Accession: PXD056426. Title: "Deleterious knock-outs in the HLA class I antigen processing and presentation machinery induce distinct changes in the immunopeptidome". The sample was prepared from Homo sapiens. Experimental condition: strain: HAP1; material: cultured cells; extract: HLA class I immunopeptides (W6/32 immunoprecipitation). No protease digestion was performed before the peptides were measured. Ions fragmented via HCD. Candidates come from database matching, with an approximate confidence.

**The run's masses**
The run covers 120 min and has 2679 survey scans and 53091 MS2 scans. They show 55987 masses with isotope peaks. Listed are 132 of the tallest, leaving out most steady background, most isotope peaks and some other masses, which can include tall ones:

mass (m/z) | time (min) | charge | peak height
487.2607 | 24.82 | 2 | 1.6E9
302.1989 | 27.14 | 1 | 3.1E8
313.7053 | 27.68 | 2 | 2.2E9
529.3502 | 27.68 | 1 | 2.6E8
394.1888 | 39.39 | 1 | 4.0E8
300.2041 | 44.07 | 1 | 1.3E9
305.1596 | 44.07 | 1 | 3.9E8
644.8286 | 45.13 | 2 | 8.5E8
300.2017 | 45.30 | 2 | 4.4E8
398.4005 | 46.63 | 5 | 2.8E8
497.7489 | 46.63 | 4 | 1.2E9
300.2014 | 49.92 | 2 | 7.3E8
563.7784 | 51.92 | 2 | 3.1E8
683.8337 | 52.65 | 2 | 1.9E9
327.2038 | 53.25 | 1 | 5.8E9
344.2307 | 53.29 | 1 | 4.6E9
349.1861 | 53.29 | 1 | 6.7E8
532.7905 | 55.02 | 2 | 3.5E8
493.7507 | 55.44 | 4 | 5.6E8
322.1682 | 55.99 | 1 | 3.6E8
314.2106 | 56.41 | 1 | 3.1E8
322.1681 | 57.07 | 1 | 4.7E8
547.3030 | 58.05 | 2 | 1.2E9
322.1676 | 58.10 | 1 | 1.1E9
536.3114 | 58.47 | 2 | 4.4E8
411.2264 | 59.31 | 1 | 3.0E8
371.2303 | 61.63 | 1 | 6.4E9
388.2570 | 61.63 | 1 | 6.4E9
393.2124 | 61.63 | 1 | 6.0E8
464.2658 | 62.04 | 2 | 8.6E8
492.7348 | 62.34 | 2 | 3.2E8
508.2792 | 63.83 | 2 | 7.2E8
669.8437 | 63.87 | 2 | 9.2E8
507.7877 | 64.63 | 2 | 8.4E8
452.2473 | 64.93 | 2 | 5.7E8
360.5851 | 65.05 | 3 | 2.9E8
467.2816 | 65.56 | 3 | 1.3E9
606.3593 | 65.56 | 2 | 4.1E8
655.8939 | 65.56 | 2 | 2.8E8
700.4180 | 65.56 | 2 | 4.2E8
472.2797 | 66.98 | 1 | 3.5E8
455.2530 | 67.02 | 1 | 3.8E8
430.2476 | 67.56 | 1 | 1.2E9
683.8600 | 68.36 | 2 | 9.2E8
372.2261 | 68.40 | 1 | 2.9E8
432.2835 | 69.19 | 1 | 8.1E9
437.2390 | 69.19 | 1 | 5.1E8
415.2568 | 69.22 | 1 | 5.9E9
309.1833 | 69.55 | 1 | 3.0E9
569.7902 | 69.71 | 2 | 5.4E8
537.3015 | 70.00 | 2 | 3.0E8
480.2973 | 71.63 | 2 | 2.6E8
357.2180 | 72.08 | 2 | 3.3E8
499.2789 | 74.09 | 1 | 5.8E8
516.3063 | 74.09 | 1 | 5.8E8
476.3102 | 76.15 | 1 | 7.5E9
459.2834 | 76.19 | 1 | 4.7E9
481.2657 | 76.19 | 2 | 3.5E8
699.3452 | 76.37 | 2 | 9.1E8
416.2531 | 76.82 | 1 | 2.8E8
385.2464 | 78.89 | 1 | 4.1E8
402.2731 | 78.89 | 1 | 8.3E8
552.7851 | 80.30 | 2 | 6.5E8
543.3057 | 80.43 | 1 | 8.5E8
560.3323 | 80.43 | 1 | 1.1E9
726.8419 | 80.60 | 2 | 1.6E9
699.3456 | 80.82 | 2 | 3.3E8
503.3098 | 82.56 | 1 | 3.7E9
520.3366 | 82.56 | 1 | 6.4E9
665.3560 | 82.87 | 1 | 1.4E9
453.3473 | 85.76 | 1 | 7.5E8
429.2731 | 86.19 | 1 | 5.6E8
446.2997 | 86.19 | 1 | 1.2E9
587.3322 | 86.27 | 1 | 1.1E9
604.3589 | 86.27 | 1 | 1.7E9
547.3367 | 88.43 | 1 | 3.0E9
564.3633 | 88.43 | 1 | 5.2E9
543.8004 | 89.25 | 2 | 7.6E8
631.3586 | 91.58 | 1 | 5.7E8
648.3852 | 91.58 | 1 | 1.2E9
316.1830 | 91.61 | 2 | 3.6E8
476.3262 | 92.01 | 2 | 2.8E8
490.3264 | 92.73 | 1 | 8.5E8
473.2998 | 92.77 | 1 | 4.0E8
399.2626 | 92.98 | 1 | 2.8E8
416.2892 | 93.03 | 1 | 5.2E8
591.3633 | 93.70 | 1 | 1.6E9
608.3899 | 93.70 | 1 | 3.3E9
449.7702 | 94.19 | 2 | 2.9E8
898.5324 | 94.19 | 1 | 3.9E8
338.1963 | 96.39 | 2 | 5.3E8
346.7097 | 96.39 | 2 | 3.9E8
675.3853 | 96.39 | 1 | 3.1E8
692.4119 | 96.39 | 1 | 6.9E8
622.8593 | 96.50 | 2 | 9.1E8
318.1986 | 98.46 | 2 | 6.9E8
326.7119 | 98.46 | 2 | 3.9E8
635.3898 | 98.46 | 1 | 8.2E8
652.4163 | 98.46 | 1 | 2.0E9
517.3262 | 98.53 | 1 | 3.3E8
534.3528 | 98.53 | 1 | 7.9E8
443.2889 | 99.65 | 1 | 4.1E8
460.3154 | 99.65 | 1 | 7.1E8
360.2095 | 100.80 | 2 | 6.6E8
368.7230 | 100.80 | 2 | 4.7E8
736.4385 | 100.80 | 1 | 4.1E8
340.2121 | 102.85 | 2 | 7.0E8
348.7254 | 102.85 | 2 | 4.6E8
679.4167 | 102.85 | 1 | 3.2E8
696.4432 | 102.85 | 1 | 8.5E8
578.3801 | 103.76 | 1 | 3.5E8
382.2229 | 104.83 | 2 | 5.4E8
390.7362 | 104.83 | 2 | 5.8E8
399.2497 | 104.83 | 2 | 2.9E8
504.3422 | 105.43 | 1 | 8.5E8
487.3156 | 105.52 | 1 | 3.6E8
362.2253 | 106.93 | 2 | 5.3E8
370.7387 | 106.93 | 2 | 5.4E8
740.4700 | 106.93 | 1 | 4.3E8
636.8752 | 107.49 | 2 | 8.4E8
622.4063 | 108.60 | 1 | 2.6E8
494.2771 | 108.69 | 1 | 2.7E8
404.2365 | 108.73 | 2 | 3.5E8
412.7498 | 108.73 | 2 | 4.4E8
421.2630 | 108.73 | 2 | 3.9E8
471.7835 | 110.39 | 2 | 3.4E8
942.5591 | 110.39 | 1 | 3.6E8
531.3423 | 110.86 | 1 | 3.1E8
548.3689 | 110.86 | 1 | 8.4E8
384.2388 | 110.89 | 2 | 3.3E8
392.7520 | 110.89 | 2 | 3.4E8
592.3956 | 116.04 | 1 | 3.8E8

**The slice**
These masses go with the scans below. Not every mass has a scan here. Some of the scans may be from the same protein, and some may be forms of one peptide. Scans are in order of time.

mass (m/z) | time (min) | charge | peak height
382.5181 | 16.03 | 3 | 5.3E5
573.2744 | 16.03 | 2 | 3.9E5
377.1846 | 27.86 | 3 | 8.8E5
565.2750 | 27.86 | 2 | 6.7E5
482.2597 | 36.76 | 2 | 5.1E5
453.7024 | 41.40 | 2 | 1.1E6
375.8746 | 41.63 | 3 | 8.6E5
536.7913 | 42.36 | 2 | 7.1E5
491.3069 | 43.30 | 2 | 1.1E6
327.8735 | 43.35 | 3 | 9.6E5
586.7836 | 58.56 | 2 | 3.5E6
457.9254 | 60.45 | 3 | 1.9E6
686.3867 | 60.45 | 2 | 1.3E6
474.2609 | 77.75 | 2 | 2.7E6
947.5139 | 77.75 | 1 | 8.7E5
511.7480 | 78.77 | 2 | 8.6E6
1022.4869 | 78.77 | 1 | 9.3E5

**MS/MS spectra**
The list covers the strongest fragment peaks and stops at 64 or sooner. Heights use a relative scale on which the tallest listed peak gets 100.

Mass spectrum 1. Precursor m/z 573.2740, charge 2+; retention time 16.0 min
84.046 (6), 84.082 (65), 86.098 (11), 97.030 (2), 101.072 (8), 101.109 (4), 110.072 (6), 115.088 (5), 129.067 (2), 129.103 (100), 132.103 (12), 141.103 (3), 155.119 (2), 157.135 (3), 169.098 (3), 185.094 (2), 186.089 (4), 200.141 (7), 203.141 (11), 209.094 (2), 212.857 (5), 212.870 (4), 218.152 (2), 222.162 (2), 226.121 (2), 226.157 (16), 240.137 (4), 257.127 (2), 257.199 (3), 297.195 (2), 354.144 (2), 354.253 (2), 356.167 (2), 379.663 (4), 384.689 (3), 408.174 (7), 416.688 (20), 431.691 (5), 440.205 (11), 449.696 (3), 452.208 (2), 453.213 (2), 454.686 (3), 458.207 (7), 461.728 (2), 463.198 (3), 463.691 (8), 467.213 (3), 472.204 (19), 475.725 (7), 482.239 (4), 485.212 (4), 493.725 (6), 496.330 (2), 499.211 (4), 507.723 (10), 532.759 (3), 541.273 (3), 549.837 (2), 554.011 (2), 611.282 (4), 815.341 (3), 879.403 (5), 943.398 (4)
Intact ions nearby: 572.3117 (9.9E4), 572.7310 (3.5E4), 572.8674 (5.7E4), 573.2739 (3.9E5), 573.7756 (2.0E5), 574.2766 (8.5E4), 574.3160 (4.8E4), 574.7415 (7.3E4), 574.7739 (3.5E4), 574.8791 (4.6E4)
Annotation: 132.103 is y1 +L, 203.141 is y2 +A, 482.239 is b4, 611.282 is b5 +E, 379.663 is b6²⁺ +M[Oxidation], 815.341 is b7 +G, 408.174 is b7²⁺, 943.398 is b8 +Q, 472.204 is b8²⁺, 507.723 is b9²⁺ +A, 240.137 is b2-H2O, 879.403 is b8-CH4SO, 463.198 is b8-H2O²⁺, 463.691 is b8-NH3²⁺, 499.211 is b9-NH3²⁺, 101.109 is a1, 541.273 is prec-CH4SO²⁺, 257.127 is GQA internal, 354.144 is ESH internal, 84.046 is imm E-H2O, 84.082 is imm K-NH3, 86.098 is imm L/I, 101.072 is imm Q, 110.072 is imm H
Candidates:
- KESHEM[Oxidation]GQAL (confident, 99%)

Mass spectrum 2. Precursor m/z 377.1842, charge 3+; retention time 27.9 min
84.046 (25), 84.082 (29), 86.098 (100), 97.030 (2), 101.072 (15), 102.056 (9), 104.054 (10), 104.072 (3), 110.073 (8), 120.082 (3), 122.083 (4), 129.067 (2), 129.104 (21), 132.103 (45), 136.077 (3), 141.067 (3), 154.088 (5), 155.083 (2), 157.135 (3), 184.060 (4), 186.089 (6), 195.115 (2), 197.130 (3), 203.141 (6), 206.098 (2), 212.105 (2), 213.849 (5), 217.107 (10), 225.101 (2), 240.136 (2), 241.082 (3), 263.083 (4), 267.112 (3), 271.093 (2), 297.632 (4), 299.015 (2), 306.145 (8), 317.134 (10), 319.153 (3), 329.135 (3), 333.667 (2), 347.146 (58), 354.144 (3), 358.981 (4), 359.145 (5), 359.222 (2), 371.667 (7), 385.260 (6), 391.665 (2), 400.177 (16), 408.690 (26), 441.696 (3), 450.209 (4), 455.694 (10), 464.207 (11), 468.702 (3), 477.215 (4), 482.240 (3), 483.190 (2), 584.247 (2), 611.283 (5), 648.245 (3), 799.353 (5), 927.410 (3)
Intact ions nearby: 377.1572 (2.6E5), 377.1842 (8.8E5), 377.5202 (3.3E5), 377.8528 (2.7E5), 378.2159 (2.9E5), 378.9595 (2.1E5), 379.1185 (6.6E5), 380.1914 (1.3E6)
Against scan 1, the neutral mass is about 16.00 Da lighter. The peaks in common include that scan's b4, b5, y1 and y2. Moved by the same mass, divided by the ion's charge: scan 1's b6²⁺ to 371.667, b7 to 799.353, b7²⁺ to 400.177, b8 to 927.410, b8²⁺ to 464.207.
Annotation: 132.103 is y1 +L, 203.141 is y2 +A, 482.240 is b4, 611.283 is b5 +E, 306.145 is b5²⁺, 371.667 is b6²⁺ +M, 799.353 is b7 +G, 400.177 is b7²⁺, 927.410 is b8 +Q, 464.207 is b8²⁺, 240.136 is b2-H2O, 297.632 is b5-NH3²⁺, 391.665 is b7-NH3²⁺, 455.694 is b8-NH3²⁺, 186.089 is GQ internal, 225.101 is SH internal, 267.112 is HE internal, 317.134 is MGQ internal, 354.144 is ESH internal, 483.190 is ESHE internal, 84.046 is imm E-H2O, 84.082 is imm K-NH3, 86.098 is imm L/I, 101.072 is imm Q, 102.056 is imm E, 104.054 is imm M, 110.073 is imm H
Candidates:
- KESHEMGQAL (confident, 99%)

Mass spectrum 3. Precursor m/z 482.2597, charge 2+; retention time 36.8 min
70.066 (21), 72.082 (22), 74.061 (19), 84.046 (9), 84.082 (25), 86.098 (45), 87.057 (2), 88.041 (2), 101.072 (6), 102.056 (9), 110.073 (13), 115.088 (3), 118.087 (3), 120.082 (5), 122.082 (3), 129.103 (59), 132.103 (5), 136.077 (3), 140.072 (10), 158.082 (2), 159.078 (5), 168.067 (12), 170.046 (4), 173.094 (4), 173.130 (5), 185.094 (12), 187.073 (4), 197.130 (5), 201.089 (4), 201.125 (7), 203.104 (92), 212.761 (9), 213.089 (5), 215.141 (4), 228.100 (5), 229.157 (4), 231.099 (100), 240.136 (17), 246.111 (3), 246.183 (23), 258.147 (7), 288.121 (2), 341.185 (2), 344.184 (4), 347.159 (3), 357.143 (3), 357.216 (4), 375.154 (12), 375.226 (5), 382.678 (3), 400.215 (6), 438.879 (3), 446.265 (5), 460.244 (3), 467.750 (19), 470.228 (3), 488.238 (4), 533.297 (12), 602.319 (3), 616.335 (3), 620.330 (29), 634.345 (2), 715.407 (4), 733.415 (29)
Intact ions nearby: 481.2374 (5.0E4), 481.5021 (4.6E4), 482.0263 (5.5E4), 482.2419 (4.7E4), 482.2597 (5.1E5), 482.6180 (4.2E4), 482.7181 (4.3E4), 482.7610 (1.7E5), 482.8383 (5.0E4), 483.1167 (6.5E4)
Annotation: 118.087 is y1 +V, 246.183 is y2 +K, 375.226 is y3 +E, 446.265 is y4 +A, 533.297 is y5 +S, 620.330 is y6 +S, 733.415 is y7 +I, 231.099 is b2 +TE, 344.184 is b3 +I, 229.157 is y2-NH3, 357.216 is y3-H2O, 258.147 is y5-H2O²⁺, 602.319 is y6-H2O, 715.407 is y7-H2O, 213.089 is b2-H2O, 74.061 is a1, 203.104 is a2, 159.078 is SA internal, 173.094 is AE-CO internal, 173.130 is IS-CO internal, 201.089 is AE internal, 201.125 is IS internal, 228.100 is SSA-H2O internal, 246.111 is SSA internal, 288.121 is SAE internal, 375.154 is SSAE internal, 72.082 is imm V, 84.046 is imm E-H2O, 84.082 is imm K-NH3, 86.098 is imm L/I, 102.056 is imm E
Candidates:
- TEISSAEKV (confident, 99%)

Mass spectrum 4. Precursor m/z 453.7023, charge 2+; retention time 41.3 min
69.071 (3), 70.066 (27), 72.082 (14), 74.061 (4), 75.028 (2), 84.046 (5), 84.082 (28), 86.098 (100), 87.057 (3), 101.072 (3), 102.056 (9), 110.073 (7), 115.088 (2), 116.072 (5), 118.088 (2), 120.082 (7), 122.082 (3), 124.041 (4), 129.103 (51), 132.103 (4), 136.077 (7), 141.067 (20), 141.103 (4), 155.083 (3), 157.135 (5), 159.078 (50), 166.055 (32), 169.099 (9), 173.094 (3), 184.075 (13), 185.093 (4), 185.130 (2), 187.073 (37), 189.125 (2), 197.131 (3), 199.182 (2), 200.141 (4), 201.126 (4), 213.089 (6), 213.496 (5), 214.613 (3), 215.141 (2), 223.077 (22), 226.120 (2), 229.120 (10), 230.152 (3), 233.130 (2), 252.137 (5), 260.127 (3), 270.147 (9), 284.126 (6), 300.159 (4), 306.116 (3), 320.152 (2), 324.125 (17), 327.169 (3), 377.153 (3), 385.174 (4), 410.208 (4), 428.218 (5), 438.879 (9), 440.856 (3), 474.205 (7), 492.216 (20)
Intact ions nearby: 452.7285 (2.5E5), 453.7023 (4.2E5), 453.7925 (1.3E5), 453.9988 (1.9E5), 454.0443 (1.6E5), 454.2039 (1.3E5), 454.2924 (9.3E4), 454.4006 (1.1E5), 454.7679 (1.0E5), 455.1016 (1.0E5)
Annotation: 166.055 is y1 +M[Oxidation], 223.077 is y2 +G, 324.125 is y3 +T, 492.216 is y5 +PA, 187.073 is b2 +GE, 300.159 is b3 +I, 260.127 is y3-CH4SO, 306.116 is y3-H2O, 377.153 is y4-H2O, 428.218 is y5-CH4SO, 474.205 is y5-H2O, 159.078 is a2, 141.103 is PA-CO internal, 155.083 is AT-H2O internal, 169.099 is PA internal, 173.094 is AT internal, 185.093 is DP-CO internal, 201.126 is ID-CO internal, 213.089 is DP internal, 229.120 is ID internal, 252.137 is PAT-H2O internal, 270.147 is PAT internal, 284.126 is DPA internal, 327.169 is PATG internal, 385.174 is DPAT internal, 70.066 is imm P, 74.061 is imm T, 84.046 is imm E-H2O, 86.098 is imm L/I, 102.056 is imm E
Candidates:
- GEIDPATGM[Oxidation] (confident, 99%)

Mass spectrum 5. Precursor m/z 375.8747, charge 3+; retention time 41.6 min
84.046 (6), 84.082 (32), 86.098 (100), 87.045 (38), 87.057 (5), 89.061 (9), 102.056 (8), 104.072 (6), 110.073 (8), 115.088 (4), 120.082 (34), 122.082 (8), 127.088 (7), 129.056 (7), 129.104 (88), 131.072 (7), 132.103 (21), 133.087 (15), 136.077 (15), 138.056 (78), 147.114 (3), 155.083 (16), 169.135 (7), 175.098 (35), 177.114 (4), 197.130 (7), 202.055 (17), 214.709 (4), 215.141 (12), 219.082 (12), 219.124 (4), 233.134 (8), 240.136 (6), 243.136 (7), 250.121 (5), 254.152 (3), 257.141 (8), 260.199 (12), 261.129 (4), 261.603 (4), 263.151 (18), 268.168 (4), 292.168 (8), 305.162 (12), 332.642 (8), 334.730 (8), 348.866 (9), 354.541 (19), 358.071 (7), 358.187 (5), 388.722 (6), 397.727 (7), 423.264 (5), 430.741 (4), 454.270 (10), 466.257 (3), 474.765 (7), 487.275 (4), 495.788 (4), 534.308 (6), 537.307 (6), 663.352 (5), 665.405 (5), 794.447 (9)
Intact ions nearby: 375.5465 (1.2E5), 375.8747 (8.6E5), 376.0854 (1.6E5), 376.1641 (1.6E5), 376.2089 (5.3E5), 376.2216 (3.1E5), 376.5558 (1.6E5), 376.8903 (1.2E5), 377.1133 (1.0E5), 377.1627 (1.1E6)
Annotation: 132.103 is y1 +L, 260.199 is y2 +K, 423.264 is y3 +Y, 537.307 is y4 +N, 665.405 is y5 +K, 794.447 is y6 +E, 397.727 is y6²⁺, 454.270 is y7²⁺ +L, 219.082 is b2 +AM[Oxidation], 388.722 is y6-H2O²⁺, 155.083 is b2-CH4SO, 268.168 is b3-CH4SO, 354.541 is prec-CH4SO³⁺, 534.308 is KNYK internal, 84.046 is imm E-H2O, 84.082 is imm K-NH3, 86.098 is imm L/I, 87.057 is imm N, 102.056 is imm E, 136.077 is imm Y
Candidates:
- AM[Oxidation]LEKNYKL (confident, 99%)

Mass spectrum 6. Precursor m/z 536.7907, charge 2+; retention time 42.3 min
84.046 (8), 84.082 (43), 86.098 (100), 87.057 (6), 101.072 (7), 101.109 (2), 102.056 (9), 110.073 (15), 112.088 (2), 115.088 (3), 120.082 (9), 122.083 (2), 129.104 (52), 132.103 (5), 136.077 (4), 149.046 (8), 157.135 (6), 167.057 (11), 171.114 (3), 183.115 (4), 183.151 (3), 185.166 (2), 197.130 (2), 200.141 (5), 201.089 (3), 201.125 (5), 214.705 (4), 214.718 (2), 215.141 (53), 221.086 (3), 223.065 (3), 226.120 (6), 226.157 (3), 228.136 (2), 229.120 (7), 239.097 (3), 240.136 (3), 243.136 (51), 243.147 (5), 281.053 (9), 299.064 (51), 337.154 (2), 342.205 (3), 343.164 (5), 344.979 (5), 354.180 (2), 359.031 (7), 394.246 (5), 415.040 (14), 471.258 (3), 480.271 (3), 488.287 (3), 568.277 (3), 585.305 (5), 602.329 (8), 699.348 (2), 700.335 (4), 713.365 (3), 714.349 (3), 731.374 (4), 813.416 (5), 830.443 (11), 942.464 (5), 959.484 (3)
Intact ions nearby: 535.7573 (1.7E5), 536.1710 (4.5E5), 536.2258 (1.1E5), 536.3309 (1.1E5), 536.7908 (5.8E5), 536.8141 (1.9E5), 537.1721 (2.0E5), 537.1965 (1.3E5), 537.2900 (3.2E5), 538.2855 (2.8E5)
Annotation: 132.103 is y1 +L, 488.287 is y4 +KNN, 602.329 is y5 +N, 731.374 is y6 +E, 830.443 is y7 +V, 959.484 is y8 +E, 243.136 is b2 +IE, 342.205 is b3 +V, 228.136 is y2-H2O, 229.120 is y2-NH3, 343.164 is y3-NH3, 714.349 is y6-NH3, 813.416 is y7-NH3, 942.464 is y8-NH3, 215.141 is a2, 243.147 is NK internal, 471.258 is VENK internal, 84.046 is imm E-H2O, 84.082 is imm K-NH3, 86.098 is imm L/I, 87.057 is imm N, 101.109 is imm K, 102.056 is imm E
Candidates:
- IEVENKNNL (confident, 99%)

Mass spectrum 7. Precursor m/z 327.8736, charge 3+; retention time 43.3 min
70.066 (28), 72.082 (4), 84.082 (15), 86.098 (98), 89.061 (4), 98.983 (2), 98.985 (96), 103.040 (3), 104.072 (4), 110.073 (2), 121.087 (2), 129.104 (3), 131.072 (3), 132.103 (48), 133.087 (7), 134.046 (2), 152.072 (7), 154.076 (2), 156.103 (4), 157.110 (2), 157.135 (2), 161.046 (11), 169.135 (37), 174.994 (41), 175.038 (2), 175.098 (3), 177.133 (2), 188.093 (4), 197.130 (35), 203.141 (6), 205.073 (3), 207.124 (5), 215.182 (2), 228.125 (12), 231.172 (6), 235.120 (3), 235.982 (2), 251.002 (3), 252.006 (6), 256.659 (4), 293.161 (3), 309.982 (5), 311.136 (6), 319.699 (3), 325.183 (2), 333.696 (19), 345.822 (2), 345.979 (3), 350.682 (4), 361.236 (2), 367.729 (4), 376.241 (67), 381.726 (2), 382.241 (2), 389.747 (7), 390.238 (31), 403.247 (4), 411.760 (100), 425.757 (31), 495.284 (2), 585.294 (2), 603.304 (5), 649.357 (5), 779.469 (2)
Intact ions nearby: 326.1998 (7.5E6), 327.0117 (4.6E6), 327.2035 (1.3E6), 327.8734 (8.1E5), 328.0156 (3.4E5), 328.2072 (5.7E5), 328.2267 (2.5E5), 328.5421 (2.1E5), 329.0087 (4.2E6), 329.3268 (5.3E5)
Annotation: 132.103 is y1 +L, 203.141 is y2 +A, 256.659 is b4²⁺, 333.696 is b6²⁺ +PG, 779.469 is b7 +L, 390.238 is b7²⁺, 425.757 is b8²⁺ +A, 495.284 is b4-NH3, 649.357 is b6-NH3, 325.183 is b6-NH3²⁺, 381.726 is b7-NH3²⁺, 70.066 is imm P, 86.098 is imm L/I
Candidates:
- RAQRPGLAL (confident, 99%)

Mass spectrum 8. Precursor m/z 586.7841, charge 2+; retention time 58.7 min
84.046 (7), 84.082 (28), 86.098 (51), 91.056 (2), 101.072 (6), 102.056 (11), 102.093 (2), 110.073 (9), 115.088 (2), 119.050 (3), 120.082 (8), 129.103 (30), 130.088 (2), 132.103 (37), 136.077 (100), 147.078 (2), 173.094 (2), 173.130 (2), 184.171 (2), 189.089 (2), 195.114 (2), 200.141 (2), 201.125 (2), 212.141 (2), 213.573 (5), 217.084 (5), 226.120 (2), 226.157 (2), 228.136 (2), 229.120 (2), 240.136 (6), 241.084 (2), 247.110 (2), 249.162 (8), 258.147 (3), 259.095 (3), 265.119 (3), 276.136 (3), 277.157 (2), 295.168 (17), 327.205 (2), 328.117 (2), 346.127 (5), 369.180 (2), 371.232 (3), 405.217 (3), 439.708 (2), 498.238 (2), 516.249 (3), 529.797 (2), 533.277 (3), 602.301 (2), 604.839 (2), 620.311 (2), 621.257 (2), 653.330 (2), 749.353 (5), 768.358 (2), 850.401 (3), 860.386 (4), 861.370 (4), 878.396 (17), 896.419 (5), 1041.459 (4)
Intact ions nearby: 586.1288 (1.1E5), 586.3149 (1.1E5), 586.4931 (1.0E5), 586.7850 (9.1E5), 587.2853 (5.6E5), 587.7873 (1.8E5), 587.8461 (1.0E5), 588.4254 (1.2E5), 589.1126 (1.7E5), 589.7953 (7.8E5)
Annotation: 132.103 is y1 +L, 295.168 is y2 +Y, 258.147 is b2 +KE, 405.217 is b3 +F, 533.277 is b4 +Q, 620.311 is b5 +S, 749.353 is b6 +E, 878.396 is b7 +E, 1041.459 is b8 +Y, 277.157 is y2-H2O, 240.136 is b2-H2O, 516.249 is b4-NH3, 602.301 is b5-H2O, 860.386 is b7-H2O, 861.370 is b7-NH3, 850.401 is a7, 189.089 is SE-CO internal, 217.084 is SE internal, 241.084 is EE-H2O internal, 259.095 is EE internal, 276.136 is FQ internal, 328.117 is SEE-H2O internal, 346.127 is SEE internal, 84.046 is imm E-H2O, 84.082 is imm K-NH3, 86.098 is imm L/I, 101.072 is imm Q, 102.056 is imm E, 120.082 is imm F, 136.077 is imm Y
Candidates:
- KEFQSEEYL (confident, 99%)

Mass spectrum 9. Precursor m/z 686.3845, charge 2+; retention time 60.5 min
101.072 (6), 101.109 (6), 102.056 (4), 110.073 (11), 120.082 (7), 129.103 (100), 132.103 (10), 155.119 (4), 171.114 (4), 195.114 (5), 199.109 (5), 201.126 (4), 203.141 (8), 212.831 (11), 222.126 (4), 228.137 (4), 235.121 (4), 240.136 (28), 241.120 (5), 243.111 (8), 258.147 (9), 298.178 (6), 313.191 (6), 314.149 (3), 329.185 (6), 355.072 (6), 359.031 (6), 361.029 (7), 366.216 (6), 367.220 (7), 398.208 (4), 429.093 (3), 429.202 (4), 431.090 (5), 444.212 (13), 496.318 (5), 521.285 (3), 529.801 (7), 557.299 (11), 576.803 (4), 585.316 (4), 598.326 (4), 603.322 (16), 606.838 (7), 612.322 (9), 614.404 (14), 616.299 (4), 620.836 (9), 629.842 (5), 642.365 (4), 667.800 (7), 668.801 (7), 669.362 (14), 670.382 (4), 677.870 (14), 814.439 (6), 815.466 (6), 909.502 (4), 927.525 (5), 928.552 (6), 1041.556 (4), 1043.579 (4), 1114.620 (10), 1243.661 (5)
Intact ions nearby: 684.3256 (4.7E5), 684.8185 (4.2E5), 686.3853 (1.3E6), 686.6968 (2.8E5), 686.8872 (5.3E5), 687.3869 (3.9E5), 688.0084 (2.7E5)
Annotation: 132.103 is y1 +L, 203.141 is y2 +A, 815.466 is y7, 928.552 is y8 +I, 1043.579 is y9 +D, 1114.620 is y10 +A, 1243.661 is y11 +E, 258.147 is b2 +KE, 329.185 is b3 +A, 444.212 is b4 +D, 557.299 is b5 +I, 814.439 is b7 +EK, 927.525 is b8 +L, 1041.556 is b9 +N, 521.285 is b9²⁺, 585.316 is b10²⁺ +Q, 620.836 is b11²⁺ +A, 313.191 is y3-H2O, 240.136 is b2-H2O, 241.120 is b2-NH3, 909.502 is b8-H2O, 576.803 is b10-NH3²⁺, 612.322 is b11-NH3²⁺, 101.109 is a1, 677.870 is prec-NH3²⁺, 314.149 is NQA internal, 429.202 is EADI internal, 101.072 is imm Q, 102.056 is imm E
Candidates:
- KEADIEKLNQAL (confident, 99%)

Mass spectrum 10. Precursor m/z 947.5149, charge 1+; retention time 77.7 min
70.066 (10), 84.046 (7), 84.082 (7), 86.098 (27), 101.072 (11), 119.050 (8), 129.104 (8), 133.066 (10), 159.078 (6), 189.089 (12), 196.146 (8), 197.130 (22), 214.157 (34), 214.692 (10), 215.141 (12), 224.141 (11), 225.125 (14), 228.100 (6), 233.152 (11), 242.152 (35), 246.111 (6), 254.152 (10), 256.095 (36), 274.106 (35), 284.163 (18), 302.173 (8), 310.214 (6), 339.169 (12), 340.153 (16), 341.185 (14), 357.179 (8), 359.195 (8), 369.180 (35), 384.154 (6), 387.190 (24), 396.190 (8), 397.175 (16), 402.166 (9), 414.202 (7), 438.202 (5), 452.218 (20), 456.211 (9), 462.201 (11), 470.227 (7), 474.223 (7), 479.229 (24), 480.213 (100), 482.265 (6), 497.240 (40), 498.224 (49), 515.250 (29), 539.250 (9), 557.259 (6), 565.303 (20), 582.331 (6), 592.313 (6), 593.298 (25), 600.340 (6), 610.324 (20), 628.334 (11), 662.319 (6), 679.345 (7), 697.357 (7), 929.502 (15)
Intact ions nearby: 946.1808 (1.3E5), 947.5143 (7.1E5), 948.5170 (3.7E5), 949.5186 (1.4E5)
Annotation: 233.152 is y2 +TI, 242.152 is b2 +QI, 357.179 is b3 +D, 414.202 is b4 +G, 515.250 is b5 +T, 628.334 is b6 +L, 215.141 is y2-H2O, 302.173 is y3-H2O, 396.190 is b4-H2O, 397.175 is b4-NH3, 497.240 is b5-H2O, 498.224 is b5-NH3, 610.324 is b6-H2O, 697.357 is b7-H2O, 101.072 is a1, 214.157 is a2, 600.340 is a6, 929.502 is prec-H2O, 256.095 is DGT-H2O internal, 274.106 is DGT internal, 359.195 is GTLS internal, 387.190 is IDGT internal, 84.046 is imm Q-NH3, 86.098 is imm L/I
Candidates:
- QIDGTLSTI (confident, 99%)

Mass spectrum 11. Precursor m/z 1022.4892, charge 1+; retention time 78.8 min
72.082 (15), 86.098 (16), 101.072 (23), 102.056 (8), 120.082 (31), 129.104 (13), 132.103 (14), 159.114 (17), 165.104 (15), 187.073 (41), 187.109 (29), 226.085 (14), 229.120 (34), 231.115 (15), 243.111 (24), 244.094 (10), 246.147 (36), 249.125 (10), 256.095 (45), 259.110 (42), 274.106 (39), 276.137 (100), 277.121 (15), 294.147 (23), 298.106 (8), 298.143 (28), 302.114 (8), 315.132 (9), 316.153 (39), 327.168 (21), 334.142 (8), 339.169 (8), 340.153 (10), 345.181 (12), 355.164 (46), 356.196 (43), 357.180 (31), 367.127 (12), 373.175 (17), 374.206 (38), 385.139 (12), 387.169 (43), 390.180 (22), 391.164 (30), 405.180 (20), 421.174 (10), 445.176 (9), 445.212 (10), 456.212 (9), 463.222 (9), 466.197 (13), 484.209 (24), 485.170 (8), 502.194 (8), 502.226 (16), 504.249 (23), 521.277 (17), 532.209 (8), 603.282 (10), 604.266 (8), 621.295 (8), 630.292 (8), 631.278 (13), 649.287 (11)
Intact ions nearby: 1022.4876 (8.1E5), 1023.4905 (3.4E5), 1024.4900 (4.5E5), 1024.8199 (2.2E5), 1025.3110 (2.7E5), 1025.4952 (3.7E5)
Annotation: 132.103 is y1 +L, 246.147 is y2 +N, 374.206 is y3 +Q, 521.277 is y4 +F, 187.073 is b2 +GE, 274.106 is b3 +S, 373.175 is b4 +V, 649.287 is b6 +EF, 356.196 is y3-H2O, 504.249 is y4-NH3, 355.164 is b4-H2O, 484.209 is b5-H2O, 631.278 is b6-H2O, 345.181 is a4, 621.295 is a6, 298.143 is ESV-H2O internal, 316.153 is ESV internal, 387.169 is EFQ-H2O internal, 390.180 is FQN internal, 405.180 is EFQ internal, 463.222 is SVEF internal, 72.082 is imm V, 86.098 is imm L/I, 101.072 is imm Q, 102.056 is imm E, 120.082 is imm F
Candidates:
- GESVEFQNL (confident, 99%)

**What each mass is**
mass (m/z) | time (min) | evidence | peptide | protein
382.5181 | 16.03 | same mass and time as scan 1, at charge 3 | KESHEM[Oxidation]GQAL | SPAG5
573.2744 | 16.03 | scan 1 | KESHEM[Oxidation]GQAL | SPAG5
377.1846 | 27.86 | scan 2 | KESHEMGQAL | SPAG5
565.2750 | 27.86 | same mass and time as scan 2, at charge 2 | KESHEMGQAL | SPAG5
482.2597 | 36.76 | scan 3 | TEISSAEKV | MAP4
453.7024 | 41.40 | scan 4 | GEIDPATGM[Oxidation] | PTS
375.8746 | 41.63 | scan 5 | AM[Oxidation]LEKNYKL | IFT172
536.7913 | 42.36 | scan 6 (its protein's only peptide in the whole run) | IEVENKNNL | UBXN2A (rests on one peptide)
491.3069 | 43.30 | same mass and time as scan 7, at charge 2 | RAQRPGLAL | IFT172
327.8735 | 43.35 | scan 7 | RAQRPGLAL | IFT172
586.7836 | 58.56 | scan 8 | KEFQSEEYL | TOPBP1
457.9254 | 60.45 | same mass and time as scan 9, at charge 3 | KEADIEKLNQAL | SPAG5
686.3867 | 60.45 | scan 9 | KEADIEKLNQAL | SPAG5
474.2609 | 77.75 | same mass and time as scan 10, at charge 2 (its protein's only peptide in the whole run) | QIDGTLSTI | CHMP4B (or a close relative) (rests on one peptide)
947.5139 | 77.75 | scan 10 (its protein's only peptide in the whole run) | QIDGTLSTI | CHMP4B (or a close relative) (rests on one peptide)
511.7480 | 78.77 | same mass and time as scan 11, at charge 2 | GESVEFQNL | POLR2A
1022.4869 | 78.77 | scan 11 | GESVEFQNL | POLR2A

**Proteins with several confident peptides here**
- Scans 1, 2 and 9: 2 peptides of Sperm-associated antigen 5 (SPAG5, Q96R06). These scans cover residues 488-497 and 1023-1034 of its 1193 residues.
- Scans 5 and 7: 2 peptides of Intraflagellar transport protein 172 homolog (IFT172, Q9UG01). These scans cover residues 689-697 and 1225-1233 of its 1749 residues.